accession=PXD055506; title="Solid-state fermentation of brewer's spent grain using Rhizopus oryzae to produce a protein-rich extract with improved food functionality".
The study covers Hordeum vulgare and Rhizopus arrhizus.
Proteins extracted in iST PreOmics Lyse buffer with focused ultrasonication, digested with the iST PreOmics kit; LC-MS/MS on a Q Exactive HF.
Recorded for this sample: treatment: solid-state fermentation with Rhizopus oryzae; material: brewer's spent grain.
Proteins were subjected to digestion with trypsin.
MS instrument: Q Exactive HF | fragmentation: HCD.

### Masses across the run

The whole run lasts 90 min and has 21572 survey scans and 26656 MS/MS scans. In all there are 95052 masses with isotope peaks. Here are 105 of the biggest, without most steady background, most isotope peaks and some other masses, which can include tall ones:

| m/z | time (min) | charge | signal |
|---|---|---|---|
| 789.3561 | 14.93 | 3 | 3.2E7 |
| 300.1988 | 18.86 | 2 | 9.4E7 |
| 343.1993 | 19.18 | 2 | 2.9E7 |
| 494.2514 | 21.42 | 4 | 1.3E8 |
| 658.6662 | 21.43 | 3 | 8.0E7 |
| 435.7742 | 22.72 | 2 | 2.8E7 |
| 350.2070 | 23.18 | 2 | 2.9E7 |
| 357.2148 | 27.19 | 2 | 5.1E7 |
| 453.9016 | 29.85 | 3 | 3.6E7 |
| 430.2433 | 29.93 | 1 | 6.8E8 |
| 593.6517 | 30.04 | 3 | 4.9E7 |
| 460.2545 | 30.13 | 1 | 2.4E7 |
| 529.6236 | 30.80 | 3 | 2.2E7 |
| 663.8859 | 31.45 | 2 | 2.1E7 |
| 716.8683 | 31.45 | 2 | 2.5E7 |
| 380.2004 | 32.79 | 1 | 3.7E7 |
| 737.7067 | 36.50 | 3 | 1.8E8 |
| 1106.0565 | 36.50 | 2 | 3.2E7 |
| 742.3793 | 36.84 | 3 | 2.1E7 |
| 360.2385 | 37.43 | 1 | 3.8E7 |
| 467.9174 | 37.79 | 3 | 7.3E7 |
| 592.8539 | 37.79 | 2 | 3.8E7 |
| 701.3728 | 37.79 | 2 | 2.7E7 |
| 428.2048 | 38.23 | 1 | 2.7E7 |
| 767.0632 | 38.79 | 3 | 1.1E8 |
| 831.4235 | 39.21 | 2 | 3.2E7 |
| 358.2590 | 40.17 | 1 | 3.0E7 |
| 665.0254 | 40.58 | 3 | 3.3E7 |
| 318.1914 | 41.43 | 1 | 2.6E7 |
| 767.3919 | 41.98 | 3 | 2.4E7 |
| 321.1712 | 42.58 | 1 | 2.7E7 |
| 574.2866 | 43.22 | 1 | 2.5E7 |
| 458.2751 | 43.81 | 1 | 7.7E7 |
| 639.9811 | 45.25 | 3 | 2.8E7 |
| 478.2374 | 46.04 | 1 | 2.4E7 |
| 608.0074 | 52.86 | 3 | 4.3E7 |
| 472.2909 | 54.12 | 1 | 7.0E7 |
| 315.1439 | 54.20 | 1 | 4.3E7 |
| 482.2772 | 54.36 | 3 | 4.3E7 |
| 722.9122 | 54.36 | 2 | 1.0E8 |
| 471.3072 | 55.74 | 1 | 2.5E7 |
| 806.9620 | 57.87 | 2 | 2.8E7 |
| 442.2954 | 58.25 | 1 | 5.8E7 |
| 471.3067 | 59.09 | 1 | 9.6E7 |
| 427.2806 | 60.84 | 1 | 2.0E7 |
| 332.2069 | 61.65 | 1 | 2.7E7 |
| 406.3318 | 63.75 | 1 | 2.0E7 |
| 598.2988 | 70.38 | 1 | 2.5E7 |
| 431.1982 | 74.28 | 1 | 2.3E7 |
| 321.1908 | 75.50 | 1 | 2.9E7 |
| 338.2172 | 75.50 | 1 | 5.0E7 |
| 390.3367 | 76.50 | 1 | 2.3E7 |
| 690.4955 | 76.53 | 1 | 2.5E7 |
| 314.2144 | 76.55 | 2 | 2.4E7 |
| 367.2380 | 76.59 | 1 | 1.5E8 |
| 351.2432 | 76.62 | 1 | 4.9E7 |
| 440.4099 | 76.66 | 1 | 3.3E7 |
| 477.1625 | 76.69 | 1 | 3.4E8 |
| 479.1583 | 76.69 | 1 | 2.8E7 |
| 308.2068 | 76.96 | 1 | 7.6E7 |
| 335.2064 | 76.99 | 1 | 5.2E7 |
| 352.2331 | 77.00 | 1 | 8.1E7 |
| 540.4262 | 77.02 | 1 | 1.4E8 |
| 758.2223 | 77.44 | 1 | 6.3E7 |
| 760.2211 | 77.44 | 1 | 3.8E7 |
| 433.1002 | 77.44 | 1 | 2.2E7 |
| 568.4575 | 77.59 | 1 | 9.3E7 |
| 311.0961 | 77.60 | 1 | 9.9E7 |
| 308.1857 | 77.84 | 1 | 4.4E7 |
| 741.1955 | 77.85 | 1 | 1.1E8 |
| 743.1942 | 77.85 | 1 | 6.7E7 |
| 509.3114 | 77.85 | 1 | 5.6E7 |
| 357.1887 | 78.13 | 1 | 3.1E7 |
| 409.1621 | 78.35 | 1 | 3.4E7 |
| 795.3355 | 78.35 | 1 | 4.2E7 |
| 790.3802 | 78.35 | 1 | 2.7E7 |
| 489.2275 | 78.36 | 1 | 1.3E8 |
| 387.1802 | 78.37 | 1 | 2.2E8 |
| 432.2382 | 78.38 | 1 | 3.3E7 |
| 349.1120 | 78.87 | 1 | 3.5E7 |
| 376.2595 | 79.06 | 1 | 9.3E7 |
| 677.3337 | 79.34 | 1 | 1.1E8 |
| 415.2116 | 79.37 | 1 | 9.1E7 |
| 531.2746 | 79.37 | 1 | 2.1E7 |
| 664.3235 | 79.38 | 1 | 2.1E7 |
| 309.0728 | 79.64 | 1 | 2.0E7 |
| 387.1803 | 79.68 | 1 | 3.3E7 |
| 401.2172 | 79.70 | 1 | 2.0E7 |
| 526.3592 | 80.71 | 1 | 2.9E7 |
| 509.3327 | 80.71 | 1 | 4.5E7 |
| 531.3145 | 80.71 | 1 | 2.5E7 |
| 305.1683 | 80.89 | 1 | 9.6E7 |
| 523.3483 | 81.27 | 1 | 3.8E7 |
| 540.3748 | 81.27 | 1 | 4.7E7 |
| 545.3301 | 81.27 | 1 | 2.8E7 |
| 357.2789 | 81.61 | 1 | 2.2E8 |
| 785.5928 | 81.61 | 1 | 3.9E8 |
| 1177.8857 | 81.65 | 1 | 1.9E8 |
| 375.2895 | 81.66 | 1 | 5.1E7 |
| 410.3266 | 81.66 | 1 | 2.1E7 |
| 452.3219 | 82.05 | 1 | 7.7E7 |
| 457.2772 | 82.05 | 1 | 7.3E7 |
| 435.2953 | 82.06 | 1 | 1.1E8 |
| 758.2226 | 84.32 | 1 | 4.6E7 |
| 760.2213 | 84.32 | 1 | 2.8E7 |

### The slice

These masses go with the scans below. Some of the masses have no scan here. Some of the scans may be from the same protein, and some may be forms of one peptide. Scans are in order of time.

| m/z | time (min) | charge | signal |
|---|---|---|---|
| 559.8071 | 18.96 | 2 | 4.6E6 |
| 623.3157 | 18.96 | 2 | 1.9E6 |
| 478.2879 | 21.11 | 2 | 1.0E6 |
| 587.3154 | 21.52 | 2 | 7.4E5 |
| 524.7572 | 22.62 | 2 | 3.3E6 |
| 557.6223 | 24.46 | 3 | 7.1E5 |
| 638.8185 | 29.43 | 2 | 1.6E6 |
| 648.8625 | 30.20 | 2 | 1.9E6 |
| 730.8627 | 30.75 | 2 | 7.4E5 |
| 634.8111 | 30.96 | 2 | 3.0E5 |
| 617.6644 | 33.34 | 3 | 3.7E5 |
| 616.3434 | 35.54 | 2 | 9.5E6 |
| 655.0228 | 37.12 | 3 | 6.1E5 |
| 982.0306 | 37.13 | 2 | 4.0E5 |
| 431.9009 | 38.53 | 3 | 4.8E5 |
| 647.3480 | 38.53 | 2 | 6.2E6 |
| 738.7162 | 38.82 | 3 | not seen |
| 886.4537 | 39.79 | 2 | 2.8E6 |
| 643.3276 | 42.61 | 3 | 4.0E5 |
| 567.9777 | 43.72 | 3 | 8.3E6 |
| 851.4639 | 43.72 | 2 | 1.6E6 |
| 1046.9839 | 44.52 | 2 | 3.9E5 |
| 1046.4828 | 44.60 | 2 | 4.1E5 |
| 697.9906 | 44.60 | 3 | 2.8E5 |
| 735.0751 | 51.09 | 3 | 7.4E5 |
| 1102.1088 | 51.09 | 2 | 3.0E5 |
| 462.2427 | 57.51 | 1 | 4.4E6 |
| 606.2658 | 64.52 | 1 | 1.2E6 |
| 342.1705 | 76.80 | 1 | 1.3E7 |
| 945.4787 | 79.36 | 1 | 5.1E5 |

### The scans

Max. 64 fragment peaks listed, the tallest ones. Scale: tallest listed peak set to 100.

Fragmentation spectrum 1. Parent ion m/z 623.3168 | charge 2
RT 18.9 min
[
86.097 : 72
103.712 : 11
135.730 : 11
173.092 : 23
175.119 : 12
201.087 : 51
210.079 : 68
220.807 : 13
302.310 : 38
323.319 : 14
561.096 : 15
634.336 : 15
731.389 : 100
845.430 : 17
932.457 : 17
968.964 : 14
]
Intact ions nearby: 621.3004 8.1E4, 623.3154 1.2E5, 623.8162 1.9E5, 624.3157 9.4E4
Best hit: AEISNPPAYGAR (confident, 99%)
From: aspartate transaminase (G6F51_003467, A0A9P7CDJ8)
Identified fragments:
86.097,imm. L/I
173.092,a2
175.119,y1
201.087,b2
634.336,y6
731.389,y7
845.430,y8
932.457,y9

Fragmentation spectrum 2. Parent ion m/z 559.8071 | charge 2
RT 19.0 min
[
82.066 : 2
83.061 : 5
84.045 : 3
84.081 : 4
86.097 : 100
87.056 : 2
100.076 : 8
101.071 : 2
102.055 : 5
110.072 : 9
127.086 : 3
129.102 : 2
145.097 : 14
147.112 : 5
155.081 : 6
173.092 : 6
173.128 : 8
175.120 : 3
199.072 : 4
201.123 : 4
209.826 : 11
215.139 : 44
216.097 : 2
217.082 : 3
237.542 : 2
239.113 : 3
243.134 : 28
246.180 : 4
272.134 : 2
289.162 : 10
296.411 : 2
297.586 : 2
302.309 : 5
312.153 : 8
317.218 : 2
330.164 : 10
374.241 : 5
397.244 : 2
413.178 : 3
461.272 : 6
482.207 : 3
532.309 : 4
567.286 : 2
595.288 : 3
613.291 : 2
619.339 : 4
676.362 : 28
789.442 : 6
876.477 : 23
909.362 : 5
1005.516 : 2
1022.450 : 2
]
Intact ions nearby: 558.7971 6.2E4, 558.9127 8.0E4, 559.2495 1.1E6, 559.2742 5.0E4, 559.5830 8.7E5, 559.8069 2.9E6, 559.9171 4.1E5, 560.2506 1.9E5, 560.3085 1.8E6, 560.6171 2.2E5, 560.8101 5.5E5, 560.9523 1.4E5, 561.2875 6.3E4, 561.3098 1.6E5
Best hit: IESLGSASGAVK (confident, 99%)
From: Peptidyl-prolyl cis-trans isomerase (G6F51_010565, A0A9P7C6A5)
Identified fragments:
84.045,imm. E-H2O
84.081,imm. K-NH3
86.097,imm. L/I
102.055,imm. E
129.102,y1-H2O
147.112,y1
173.128,int(SL-CO)
199.072,int(ES-H2O)
201.123,int(SL)
215.139,a2
216.097,int(GSA)
217.082,int(ES)
243.134,b2
246.180,y2
312.153,b3-H2O
317.218,y3
330.164,b3
374.241,y4
461.272,y5
532.309,y6
619.339,y7
676.362,y8
789.442,y9
876.477,y10
1005.516,y11

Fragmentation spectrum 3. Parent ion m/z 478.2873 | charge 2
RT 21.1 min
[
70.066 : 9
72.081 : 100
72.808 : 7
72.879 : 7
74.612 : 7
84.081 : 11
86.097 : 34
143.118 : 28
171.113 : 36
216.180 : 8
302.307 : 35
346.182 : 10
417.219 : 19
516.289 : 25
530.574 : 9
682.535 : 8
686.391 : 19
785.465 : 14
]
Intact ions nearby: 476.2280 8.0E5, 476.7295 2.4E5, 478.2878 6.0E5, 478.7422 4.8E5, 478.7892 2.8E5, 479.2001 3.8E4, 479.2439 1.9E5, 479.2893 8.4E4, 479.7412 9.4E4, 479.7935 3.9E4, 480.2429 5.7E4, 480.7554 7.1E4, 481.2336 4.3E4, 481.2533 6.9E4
Best hit: AVVGIVAGGGR (confident, 99%)
From: 60S ribosomal protein L2 (G6F51_001393, A0A9P7BRT6)
Identified fragments:
72.081,imm. V
86.097,imm. L/I
143.118,a2
171.113,b2
346.182,y4
417.219,y5
516.289,y6
686.391,y8
785.465,y9

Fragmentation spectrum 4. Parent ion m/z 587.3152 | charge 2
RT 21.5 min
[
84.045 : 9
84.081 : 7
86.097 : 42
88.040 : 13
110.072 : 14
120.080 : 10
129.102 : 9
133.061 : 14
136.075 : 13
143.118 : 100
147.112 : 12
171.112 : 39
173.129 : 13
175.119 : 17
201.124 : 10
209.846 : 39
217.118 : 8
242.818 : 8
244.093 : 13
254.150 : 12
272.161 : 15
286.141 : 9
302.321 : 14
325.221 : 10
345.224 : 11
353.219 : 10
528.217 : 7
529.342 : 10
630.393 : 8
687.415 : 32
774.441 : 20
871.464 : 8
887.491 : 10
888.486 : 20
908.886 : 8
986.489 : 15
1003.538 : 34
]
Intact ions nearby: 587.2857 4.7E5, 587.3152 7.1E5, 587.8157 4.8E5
Best hit: AVDNSGTAIGLR (confident, 99%)
From: Proteasome subunit alpha type (G6F51_010100, A0A9P6Y2B6)
Identified fragments:
86.097,imm. L/I
88.040,imm. D
143.118,a2
171.112,b2
175.119,y1
286.141,b3
345.224,y3
529.342,y5
630.393,y6
687.415,y7
774.441,y8
871.464,y9-NH3
888.486,y9
986.489,y10-NH3

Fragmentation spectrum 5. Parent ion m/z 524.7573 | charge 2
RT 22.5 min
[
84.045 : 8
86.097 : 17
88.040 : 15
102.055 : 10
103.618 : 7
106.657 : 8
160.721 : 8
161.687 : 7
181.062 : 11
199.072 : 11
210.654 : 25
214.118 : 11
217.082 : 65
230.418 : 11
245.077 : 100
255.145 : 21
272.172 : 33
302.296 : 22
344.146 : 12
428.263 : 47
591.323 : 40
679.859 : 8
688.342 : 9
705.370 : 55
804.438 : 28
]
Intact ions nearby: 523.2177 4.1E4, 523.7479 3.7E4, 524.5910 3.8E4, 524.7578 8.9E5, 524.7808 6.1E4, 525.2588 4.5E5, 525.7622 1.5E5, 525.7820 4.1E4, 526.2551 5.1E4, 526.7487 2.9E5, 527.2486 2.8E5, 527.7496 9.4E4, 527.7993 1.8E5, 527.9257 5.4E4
Best hit: DEVNYGVPR (confident, 99%)
From: Uncharacterized protein (G6F51_011700, A0A9P6XY73)
Identified fragments:
84.045,imm. E-H2O
88.040,a1
102.055,imm. E
214.118,int(VN)
217.082,a2
245.077,b2
255.145,y2-NH3
272.172,y2
344.146,b3
428.263,y4
591.323,y5
688.342,y6-NH3
705.370,y6
804.438,y7

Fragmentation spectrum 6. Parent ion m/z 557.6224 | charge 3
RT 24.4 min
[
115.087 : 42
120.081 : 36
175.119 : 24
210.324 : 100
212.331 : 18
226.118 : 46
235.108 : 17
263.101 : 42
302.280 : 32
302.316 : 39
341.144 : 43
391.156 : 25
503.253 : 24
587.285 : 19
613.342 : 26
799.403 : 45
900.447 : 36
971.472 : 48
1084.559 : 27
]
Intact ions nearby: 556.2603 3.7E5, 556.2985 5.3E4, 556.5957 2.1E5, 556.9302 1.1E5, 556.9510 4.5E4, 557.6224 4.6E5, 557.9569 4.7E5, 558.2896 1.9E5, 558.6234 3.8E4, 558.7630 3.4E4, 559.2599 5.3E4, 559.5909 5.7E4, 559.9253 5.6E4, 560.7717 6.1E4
Best hit: PQDFVLATGETHTVR (confident, 99%)
From: Helicase ATP-binding domain-containing protein (G6F51_004104, A0A9P7CCU4)
Identified fragments:
120.081,imm. F
175.119,y1
226.118,b2
235.108,int(DF-CO)
263.101,int(DF)
341.144,b3
587.285,b5
613.342,y5
799.403,y7
900.447,y8
971.472,y9
1084.559,y10

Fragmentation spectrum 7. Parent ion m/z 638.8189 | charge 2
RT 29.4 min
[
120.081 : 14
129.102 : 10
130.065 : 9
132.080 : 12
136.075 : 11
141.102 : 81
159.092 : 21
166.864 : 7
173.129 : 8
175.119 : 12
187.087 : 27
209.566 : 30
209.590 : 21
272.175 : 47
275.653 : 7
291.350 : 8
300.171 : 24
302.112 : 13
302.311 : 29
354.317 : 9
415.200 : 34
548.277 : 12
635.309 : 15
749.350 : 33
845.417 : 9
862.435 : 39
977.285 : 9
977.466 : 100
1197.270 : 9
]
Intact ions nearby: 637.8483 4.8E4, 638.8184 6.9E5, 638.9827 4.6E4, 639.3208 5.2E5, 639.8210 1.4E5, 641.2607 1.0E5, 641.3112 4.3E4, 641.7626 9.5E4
Best hit: LWDLNSGNTTR (confident, 99%)
From: Uncharacterized protein (G6F51_011700, A0A9P6XY73)
Identified fragments:
159.092,imm. W
175.119,y1
272.175,a2
300.171,b2
302.112,int(WD)
415.200,b3
548.277,y5
635.309,y6
749.350,y7
845.417,y8-NH3
862.435,y8
977.466,y9

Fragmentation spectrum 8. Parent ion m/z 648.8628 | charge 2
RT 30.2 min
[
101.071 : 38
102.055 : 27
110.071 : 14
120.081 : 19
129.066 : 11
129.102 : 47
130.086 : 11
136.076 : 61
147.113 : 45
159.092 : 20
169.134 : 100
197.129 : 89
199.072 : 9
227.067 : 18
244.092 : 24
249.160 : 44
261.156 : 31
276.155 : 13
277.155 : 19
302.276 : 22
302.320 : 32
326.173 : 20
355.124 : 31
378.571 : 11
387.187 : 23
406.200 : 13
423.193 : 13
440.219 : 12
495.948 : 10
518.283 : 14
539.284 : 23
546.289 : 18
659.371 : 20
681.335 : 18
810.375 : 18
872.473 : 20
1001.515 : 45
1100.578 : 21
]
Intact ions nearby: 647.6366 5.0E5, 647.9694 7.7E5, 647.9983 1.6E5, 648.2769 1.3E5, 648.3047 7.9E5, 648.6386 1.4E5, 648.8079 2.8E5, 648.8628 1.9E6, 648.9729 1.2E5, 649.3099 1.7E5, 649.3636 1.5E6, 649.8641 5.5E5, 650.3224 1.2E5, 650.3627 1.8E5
Best hit: VPVENVLGEVNK (confident, 99%)
From: Isovaleryl-CoA dehydrogenase, mitochondrial (G6F64_002024, A0A9P6XH01)
Identified fragments:
102.055,imm. E
129.102,y1-H2O
130.086,y1-NH3
147.113,y1
169.134,a2
197.129,b2
244.092,int(EN)
261.156,y2
326.173,int(PVE)
539.284,b5
546.289,y5
659.371,y6
872.473,y8
1001.515,y9
1100.578,y10

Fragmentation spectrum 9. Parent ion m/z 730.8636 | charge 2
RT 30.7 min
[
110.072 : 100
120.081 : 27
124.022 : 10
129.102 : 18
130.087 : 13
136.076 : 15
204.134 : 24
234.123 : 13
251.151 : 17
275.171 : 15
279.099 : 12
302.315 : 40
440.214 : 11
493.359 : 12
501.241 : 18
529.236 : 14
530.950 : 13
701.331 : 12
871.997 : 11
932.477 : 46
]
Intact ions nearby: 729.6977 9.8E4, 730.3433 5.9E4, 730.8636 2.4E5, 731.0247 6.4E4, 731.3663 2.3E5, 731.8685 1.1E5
Best hit: YDIHPLNDFAAGK (probable, 90%)
From: Yeast cell wall synthesis Kre9/Knh1-like N-terminal domain-containing protein (G6F51_000390, A0A9P6YPN3)
Identified fragments:
110.072,imm. H
120.081,imm. F
129.102,y1-H2O
130.087,y1-NH3
136.076,imm. Y
204.134,y2
251.151,int(IH)
275.171,y3
279.099,b2
440.214,int(PLND)
529.236,b4
932.477,y9

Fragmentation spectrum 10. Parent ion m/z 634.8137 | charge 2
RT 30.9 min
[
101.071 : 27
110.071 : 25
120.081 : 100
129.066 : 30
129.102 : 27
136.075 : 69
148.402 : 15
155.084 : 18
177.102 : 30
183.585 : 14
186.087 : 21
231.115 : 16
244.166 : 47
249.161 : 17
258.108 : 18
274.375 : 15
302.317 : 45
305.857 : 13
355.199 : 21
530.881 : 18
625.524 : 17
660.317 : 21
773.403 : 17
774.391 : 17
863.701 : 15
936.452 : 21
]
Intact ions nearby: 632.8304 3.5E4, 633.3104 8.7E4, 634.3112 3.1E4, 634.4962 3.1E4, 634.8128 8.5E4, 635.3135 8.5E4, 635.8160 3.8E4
Best hit: GAGFYLDATEPK (confident, 99%)
From: S-formylglutathione hydrolase (G6F51_012281, A0A9P6XWI2)
Identified fragments:
101.071,a2
120.081,imm. F
129.066,b2
129.102,y1-H2O
136.075,imm. Y
186.087,b3
244.166,y2
355.199,y3-H2O
660.317,y6
773.403,y7

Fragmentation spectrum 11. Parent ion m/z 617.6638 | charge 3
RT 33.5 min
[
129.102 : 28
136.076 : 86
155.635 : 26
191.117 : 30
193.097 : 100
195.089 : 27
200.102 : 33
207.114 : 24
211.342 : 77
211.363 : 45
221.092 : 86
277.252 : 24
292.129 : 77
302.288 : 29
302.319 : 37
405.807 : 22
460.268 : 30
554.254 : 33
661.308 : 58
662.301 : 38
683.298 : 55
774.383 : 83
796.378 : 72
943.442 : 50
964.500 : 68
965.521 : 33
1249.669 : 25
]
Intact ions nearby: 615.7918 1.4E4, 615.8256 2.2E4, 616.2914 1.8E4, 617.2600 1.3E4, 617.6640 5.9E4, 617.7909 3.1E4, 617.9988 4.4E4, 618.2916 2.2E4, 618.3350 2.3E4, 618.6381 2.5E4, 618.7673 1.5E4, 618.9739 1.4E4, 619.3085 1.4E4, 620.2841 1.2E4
Best hit: GHLSHELIAGAASFEAIK (probable, 85%); or something unlisted (unlikely, 15%)
From: CipC protein (G6F51_007583, A0A9P6Y8I5)
Identified fragments:
129.102,y1-H2O
195.089,b2
200.102,int(AGA)
460.268,y4
661.308,b6
774.383,b7
796.378,b16++
964.500,y10

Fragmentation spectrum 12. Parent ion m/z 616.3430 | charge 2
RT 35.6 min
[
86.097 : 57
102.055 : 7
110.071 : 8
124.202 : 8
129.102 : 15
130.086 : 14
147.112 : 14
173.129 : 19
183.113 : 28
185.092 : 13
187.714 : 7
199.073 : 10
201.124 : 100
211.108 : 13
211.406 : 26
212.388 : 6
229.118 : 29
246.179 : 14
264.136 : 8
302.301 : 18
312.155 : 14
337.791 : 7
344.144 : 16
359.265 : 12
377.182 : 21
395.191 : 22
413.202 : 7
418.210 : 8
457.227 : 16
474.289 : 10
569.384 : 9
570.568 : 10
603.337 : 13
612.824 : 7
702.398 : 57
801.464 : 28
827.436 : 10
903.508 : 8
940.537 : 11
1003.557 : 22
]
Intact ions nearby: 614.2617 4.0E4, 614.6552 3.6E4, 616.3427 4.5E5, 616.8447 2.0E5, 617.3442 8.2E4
Best hit: EVTTVVEDIVK (confident, 99%)
From: Uncharacterized protein (G6F51_011476, A0A9P6XZE9)
Identified fragments:
86.097,imm. L/I
102.055,a1
129.102,y1-H2O
130.086,y1-NH3
147.112,y1
201.124,a2
211.108,b2-H2O
229.118,b2
246.179,y2
312.155,b3-H2O
344.144,int(VED)
359.265,y3
413.202,b4-H2O
457.227,int(VEDI)
474.289,y4
603.337,y5
702.398,y6
801.464,y7
1003.557,y9

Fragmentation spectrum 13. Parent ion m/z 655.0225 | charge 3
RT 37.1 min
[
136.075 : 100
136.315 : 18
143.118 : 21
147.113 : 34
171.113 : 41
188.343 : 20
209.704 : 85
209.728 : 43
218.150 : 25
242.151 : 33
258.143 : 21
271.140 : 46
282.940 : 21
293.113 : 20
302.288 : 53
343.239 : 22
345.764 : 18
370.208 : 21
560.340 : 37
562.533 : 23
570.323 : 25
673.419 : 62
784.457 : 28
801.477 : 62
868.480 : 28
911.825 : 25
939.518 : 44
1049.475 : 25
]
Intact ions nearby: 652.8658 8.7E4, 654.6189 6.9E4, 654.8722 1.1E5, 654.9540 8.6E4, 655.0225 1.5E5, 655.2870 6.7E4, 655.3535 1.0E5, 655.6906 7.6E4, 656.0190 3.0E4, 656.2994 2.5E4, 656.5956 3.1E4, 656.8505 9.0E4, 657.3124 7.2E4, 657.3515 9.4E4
Best hit: IGSIYEGTNNIQLQTIAK (probable, 90%)
From: Short/branched chain specific acyl-CoA dehydrogenase, mitochondrial (G6F51_000445, A0A9P6YPK7)
Identified fragments:
136.075,imm. Y
143.118,a2
147.113,y1
171.113,b2
218.150,y2
242.151,int(IQ)
258.143,b3
293.113,int(YE)
370.208,int(QLQ)
560.340,y5
673.419,y6
784.457,y7-NH3
801.477,y7
1049.475,b10

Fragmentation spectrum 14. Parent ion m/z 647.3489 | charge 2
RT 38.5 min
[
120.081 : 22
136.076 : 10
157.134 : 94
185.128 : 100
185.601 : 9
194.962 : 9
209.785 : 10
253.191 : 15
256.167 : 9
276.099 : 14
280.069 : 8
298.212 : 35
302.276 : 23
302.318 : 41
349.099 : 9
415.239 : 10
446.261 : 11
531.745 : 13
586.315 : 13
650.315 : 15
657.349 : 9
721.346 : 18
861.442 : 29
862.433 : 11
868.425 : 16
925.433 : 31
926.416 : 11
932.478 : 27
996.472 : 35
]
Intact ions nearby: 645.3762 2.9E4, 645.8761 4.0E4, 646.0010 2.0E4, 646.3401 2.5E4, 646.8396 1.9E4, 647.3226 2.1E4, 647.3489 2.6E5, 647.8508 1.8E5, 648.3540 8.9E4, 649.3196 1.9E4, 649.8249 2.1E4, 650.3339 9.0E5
Best hit: ALLAGFAGM(ox)ALDK (confident, 99%)
From: CipC protein (G6F51_007583, A0A9P6Y8I5)
Identified fragments:
120.081,imm. F
157.134,a2
185.128,b2
276.099,int(AGM(ox))
298.212,b3
446.261,y4
586.315,y6-CH4SO
650.315,y6
721.346,y7
861.442,y9-CH4SO
868.425,y8
925.433,y9
932.478,y10-CH4SO
996.472,y10

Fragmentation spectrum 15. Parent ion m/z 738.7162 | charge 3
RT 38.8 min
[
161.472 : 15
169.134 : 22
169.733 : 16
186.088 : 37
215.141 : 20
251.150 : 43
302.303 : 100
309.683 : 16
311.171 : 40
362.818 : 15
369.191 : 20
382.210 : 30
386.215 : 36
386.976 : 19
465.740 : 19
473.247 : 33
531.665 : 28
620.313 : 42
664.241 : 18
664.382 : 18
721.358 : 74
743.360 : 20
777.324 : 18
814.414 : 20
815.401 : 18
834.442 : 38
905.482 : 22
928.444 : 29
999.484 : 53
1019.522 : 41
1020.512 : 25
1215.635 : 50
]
Best hit: HLYSLEANAPVNALTFSPNR (confident, 99%)
From: Uncharacterized protein (G6F51_011700, A0A9P6XY73)
Identified fragments:
186.088,int(AN)
251.150,b2
311.171,int(PVN)
369.191,y3-NH3
382.210,int(NAPV)
386.215,y3
473.247,y4
620.313,y5
721.358,y6
743.360,b6
814.414,b7
834.442,y7
905.482,y8
928.444,b8
999.484,b9
1019.522,y9
1020.512,b19++
1215.635,y11

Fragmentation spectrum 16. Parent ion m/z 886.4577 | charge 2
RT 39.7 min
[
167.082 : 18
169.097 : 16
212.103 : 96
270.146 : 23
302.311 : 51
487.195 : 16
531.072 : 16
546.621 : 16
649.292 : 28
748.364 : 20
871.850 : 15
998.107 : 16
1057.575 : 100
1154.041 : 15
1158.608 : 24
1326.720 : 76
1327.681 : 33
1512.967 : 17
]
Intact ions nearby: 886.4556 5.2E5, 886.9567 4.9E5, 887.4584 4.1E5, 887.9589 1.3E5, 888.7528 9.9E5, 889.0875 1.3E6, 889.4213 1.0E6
Best hit: FSPNPATPVIVSGGWDK (probable, 90%)
From: Uncharacterized protein (G6F51_011700, A0A9P6XY73)
Identified fragments:
169.097,int(PA)
212.103,int(PN)
270.146,int(PAT)
649.292,y6
748.364,y7
1057.575,y10
1158.608,y11
1326.720,y13

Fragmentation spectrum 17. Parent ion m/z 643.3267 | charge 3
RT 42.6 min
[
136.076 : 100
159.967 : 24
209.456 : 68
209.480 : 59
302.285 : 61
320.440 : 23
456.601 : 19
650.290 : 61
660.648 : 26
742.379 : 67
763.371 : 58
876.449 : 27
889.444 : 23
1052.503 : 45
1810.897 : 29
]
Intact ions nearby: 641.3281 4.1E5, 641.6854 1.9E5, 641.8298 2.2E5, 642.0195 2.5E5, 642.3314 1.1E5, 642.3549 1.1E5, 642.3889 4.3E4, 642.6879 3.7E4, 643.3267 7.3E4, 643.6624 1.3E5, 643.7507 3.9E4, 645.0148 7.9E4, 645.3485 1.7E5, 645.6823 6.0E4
Best hit: DHPSVNLIYFPNELNR (probable, 90%)
From: heme oxygenase (biliverdin-producing) (G6F51_008883, A0A9P7C879)
Identified fragments:
136.076,imm. Y
650.290,b6
742.379,y6
763.371,b7
876.449,b8
889.444,y7
1052.503,y8

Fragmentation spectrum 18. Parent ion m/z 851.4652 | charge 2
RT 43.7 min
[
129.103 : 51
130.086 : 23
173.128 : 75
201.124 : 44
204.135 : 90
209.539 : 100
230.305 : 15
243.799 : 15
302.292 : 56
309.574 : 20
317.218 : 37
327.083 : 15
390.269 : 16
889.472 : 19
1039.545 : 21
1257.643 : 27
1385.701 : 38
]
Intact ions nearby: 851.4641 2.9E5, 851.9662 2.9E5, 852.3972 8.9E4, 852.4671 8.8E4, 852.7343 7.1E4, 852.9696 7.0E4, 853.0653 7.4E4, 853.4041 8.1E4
Best hit: SIVDELRPEFAQLGK (probable, 90%)
From: Uncharacterized protein (G6F51_011700, A0A9P6XY73)
Identified fragments:
129.103,y1-H2O
130.086,y1-NH3
173.128,a2
201.124,b2
204.135,y2
317.218,y3
889.472,y8
1039.545,b9
1257.643,b11
1385.701,b12

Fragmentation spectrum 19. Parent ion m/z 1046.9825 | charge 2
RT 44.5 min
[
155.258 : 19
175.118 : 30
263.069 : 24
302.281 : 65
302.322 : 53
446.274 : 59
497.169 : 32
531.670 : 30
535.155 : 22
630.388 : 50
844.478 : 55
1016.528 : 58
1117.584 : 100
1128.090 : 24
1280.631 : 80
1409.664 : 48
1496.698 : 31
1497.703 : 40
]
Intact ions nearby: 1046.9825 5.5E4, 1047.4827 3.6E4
Best hit: VSFDM(ox)SEYTGDVDALGTLR as its M+1 isotope (confident, 99%)
From: Helicase ATP-binding domain-containing protein (G6F51_004104, A0A9P7CCU4)
Identified fragments:
175.118,y1
263.069,int(DM(ox))
446.274,y4
497.169,int(SFDM(ox))
630.388,y6
844.478,y8
1016.528,y10
1117.584,y11
1280.631,y12
1409.664,y13
1496.698,y14
1497.703,y14 M+1

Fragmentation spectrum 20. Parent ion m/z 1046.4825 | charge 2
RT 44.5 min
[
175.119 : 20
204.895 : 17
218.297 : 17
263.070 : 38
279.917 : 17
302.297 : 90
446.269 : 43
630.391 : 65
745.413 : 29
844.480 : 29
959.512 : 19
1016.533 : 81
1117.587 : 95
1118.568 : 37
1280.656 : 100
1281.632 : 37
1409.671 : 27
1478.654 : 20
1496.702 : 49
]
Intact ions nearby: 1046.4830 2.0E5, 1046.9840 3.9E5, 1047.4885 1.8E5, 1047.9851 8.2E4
Best hit: VSFDM(ox)SEYTGDVDALGTLR (confident, 99%)
From: Helicase ATP-binding domain-containing protein (G6F51_004104, A0A9P7CCU4)
Identified fragments:
175.119,y1
263.070,int(DM(ox))
446.269,y4
630.391,y6
745.413,y7
844.480,y8
959.512,y9
1016.533,y10
1117.587,y11
1280.656,y12
1409.671,y13
1496.702,y14

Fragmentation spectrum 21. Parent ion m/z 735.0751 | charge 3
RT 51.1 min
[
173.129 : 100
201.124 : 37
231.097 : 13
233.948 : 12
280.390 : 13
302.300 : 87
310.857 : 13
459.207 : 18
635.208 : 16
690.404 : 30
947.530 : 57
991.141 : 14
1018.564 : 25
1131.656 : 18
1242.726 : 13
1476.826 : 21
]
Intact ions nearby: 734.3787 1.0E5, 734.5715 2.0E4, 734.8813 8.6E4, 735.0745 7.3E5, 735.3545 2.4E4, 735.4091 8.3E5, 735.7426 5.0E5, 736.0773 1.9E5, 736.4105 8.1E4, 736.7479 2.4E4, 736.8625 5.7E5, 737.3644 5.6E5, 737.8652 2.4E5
Best hit: TVEEVTGVTGVIAGTVTETIVK (probable, 90%)
From: Uncharacterized protein (G6F51_011476, A0A9P6XZE9)
Identified fragments:
173.129,a2
201.124,b2
231.097,int(TE)
459.207,b4
690.404,y6
947.530,y9
1018.564,y10
1131.656,y11

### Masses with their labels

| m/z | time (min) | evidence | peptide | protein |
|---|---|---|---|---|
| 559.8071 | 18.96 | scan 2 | IESLGSASGAVK | Peptidyl-prolyl cis-trans isomerase (A0A9P7C6A5) |
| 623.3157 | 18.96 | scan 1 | AEISNPPAYGAR | aspartate transaminase (A0A9P7CDJ8) |
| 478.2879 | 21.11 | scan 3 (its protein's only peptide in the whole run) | AVVGIVAGGGR | 60S ribosomal protein L2 (A0A9P7BRT6) (rests on one peptide) |
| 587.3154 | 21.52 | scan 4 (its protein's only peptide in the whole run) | AVDNSGTAIGLR | Proteasome subunit alpha type (A0A9P6Y2B6) (rests on one peptide) |
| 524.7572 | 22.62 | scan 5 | DEVNYGVPR | Uncharacterized protein (A0A9P6XY73) |
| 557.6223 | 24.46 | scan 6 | PQDFVLATGETHTVR | Helicase ATP-binding domain-containing protein (A0A9P7CCU4) |
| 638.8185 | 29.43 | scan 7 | LWDLNSGNTTR | Uncharacterized protein (A0A9P6XY73) |
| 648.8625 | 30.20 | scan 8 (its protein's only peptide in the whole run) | VPVENVLGEVNK | Isovaleryl-CoA dehydrogenase, mitochondrial (A0A9P6XH01) (rests on one peptide) |
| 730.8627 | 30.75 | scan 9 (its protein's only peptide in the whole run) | YDIHPLNDFAAGK | Yeast cell wall synthesis Kre9/Knh1-like N-terminal domain-containing protein (A0A9P6YPN3) (rests on one peptide) |
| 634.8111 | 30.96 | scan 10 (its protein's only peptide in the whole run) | GAGFYLDATEPK | S-formylglutathione hydrolase (A0A9P6XWI2) (rests on one peptide) |
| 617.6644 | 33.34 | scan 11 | GHLSHELIAGAASFEAIK | CipC protein (A0A9P6Y8I5) |
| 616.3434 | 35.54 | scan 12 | EVTTVVEDIVK | Uncharacterized protein (A0A9P6XZE9) |
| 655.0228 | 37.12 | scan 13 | IGSIYEGTNNIQLQTIAK | Short/branched chain specific acyl-CoA dehydrogenase, mitochondrial (A0A9P6YPK7) |
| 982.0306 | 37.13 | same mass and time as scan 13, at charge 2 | IGSIYEGTNNIQLQTIAK | Short/branched chain specific acyl-CoA dehydrogenase, mitochondrial (A0A9P6YPK7) |
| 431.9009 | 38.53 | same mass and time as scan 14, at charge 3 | ALLAGFAGM(ox)ALDK | CipC protein (A0A9P6Y8I5) |
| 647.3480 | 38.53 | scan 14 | ALLAGFAGM(ox)ALDK | CipC protein (A0A9P6Y8I5) |
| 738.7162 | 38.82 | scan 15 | HLYSLEANAPVNALTFSPNR | Uncharacterized protein (A0A9P6XY73) |
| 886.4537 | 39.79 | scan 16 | FSPNPATPVIVSGGWDK | Uncharacterized protein (A0A9P6XY73) |
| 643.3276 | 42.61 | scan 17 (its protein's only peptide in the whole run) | DHPSVNLIYFPNELNR | heme oxygenase (biliverdin-producing) (A0A9P7C879) (rests on one peptide) |
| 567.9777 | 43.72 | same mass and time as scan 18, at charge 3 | SIVDELRPEFAQLGK | Uncharacterized protein (A0A9P6XY73) |
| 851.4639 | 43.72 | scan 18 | SIVDELRPEFAQLGK | Uncharacterized protein (A0A9P6XY73) |
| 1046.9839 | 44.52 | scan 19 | VSFDM(ox)SEYTGDVDALGTLR as its M+1 isotope | Helicase ATP-binding domain-containing protein (A0A9P7CCU4) |
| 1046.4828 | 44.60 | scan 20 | VSFDM(ox)SEYTGDVDALGTLR | Helicase ATP-binding domain-containing protein (A0A9P7CCU4) |
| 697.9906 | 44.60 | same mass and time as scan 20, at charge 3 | VSFDM(ox)SEYTGDVDALGTLR | Helicase ATP-binding domain-containing protein (A0A9P7CCU4) |
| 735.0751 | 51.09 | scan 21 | TVEEVTGVTGVIAGTVTETIVK | Uncharacterized protein (A0A9P6XZE9) |
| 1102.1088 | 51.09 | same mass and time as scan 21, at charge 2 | TVEEVTGVTGVIAGTVTETIVK | Uncharacterized protein (A0A9P6XZE9) |
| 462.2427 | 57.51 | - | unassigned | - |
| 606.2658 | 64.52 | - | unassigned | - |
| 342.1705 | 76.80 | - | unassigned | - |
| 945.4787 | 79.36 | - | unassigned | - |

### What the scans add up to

- Scans 5, 7, 15, 16 and 18: 5 peptides of Uncharacterized protein (G6F51_011700, A0A9P6XY73). These scans cover residues 214-222, 255-265, 322-338, 392-411 and 431-445 of its 483 residues.
- Scans 6, 19 and 20: 2 peptides of Helicase ATP-binding domain-containing protein (G6F51_004104, A0A9P7CCU4). These scans cover residues 121-139 and 273-287 of its 1138 residues.
- Scans 11 and 14: 2 peptides of CipC protein (G6F51_007583, A0A9P6Y8I5). These scans cover residues 40-57 and 77-89 of its 120 residues.
- Scans 12 and 21: 2 peptides of Uncharacterized protein (G6F51_011476, A0A9P6XZE9). These scans cover residues 21-42 and 107-117 of its 1145 residues.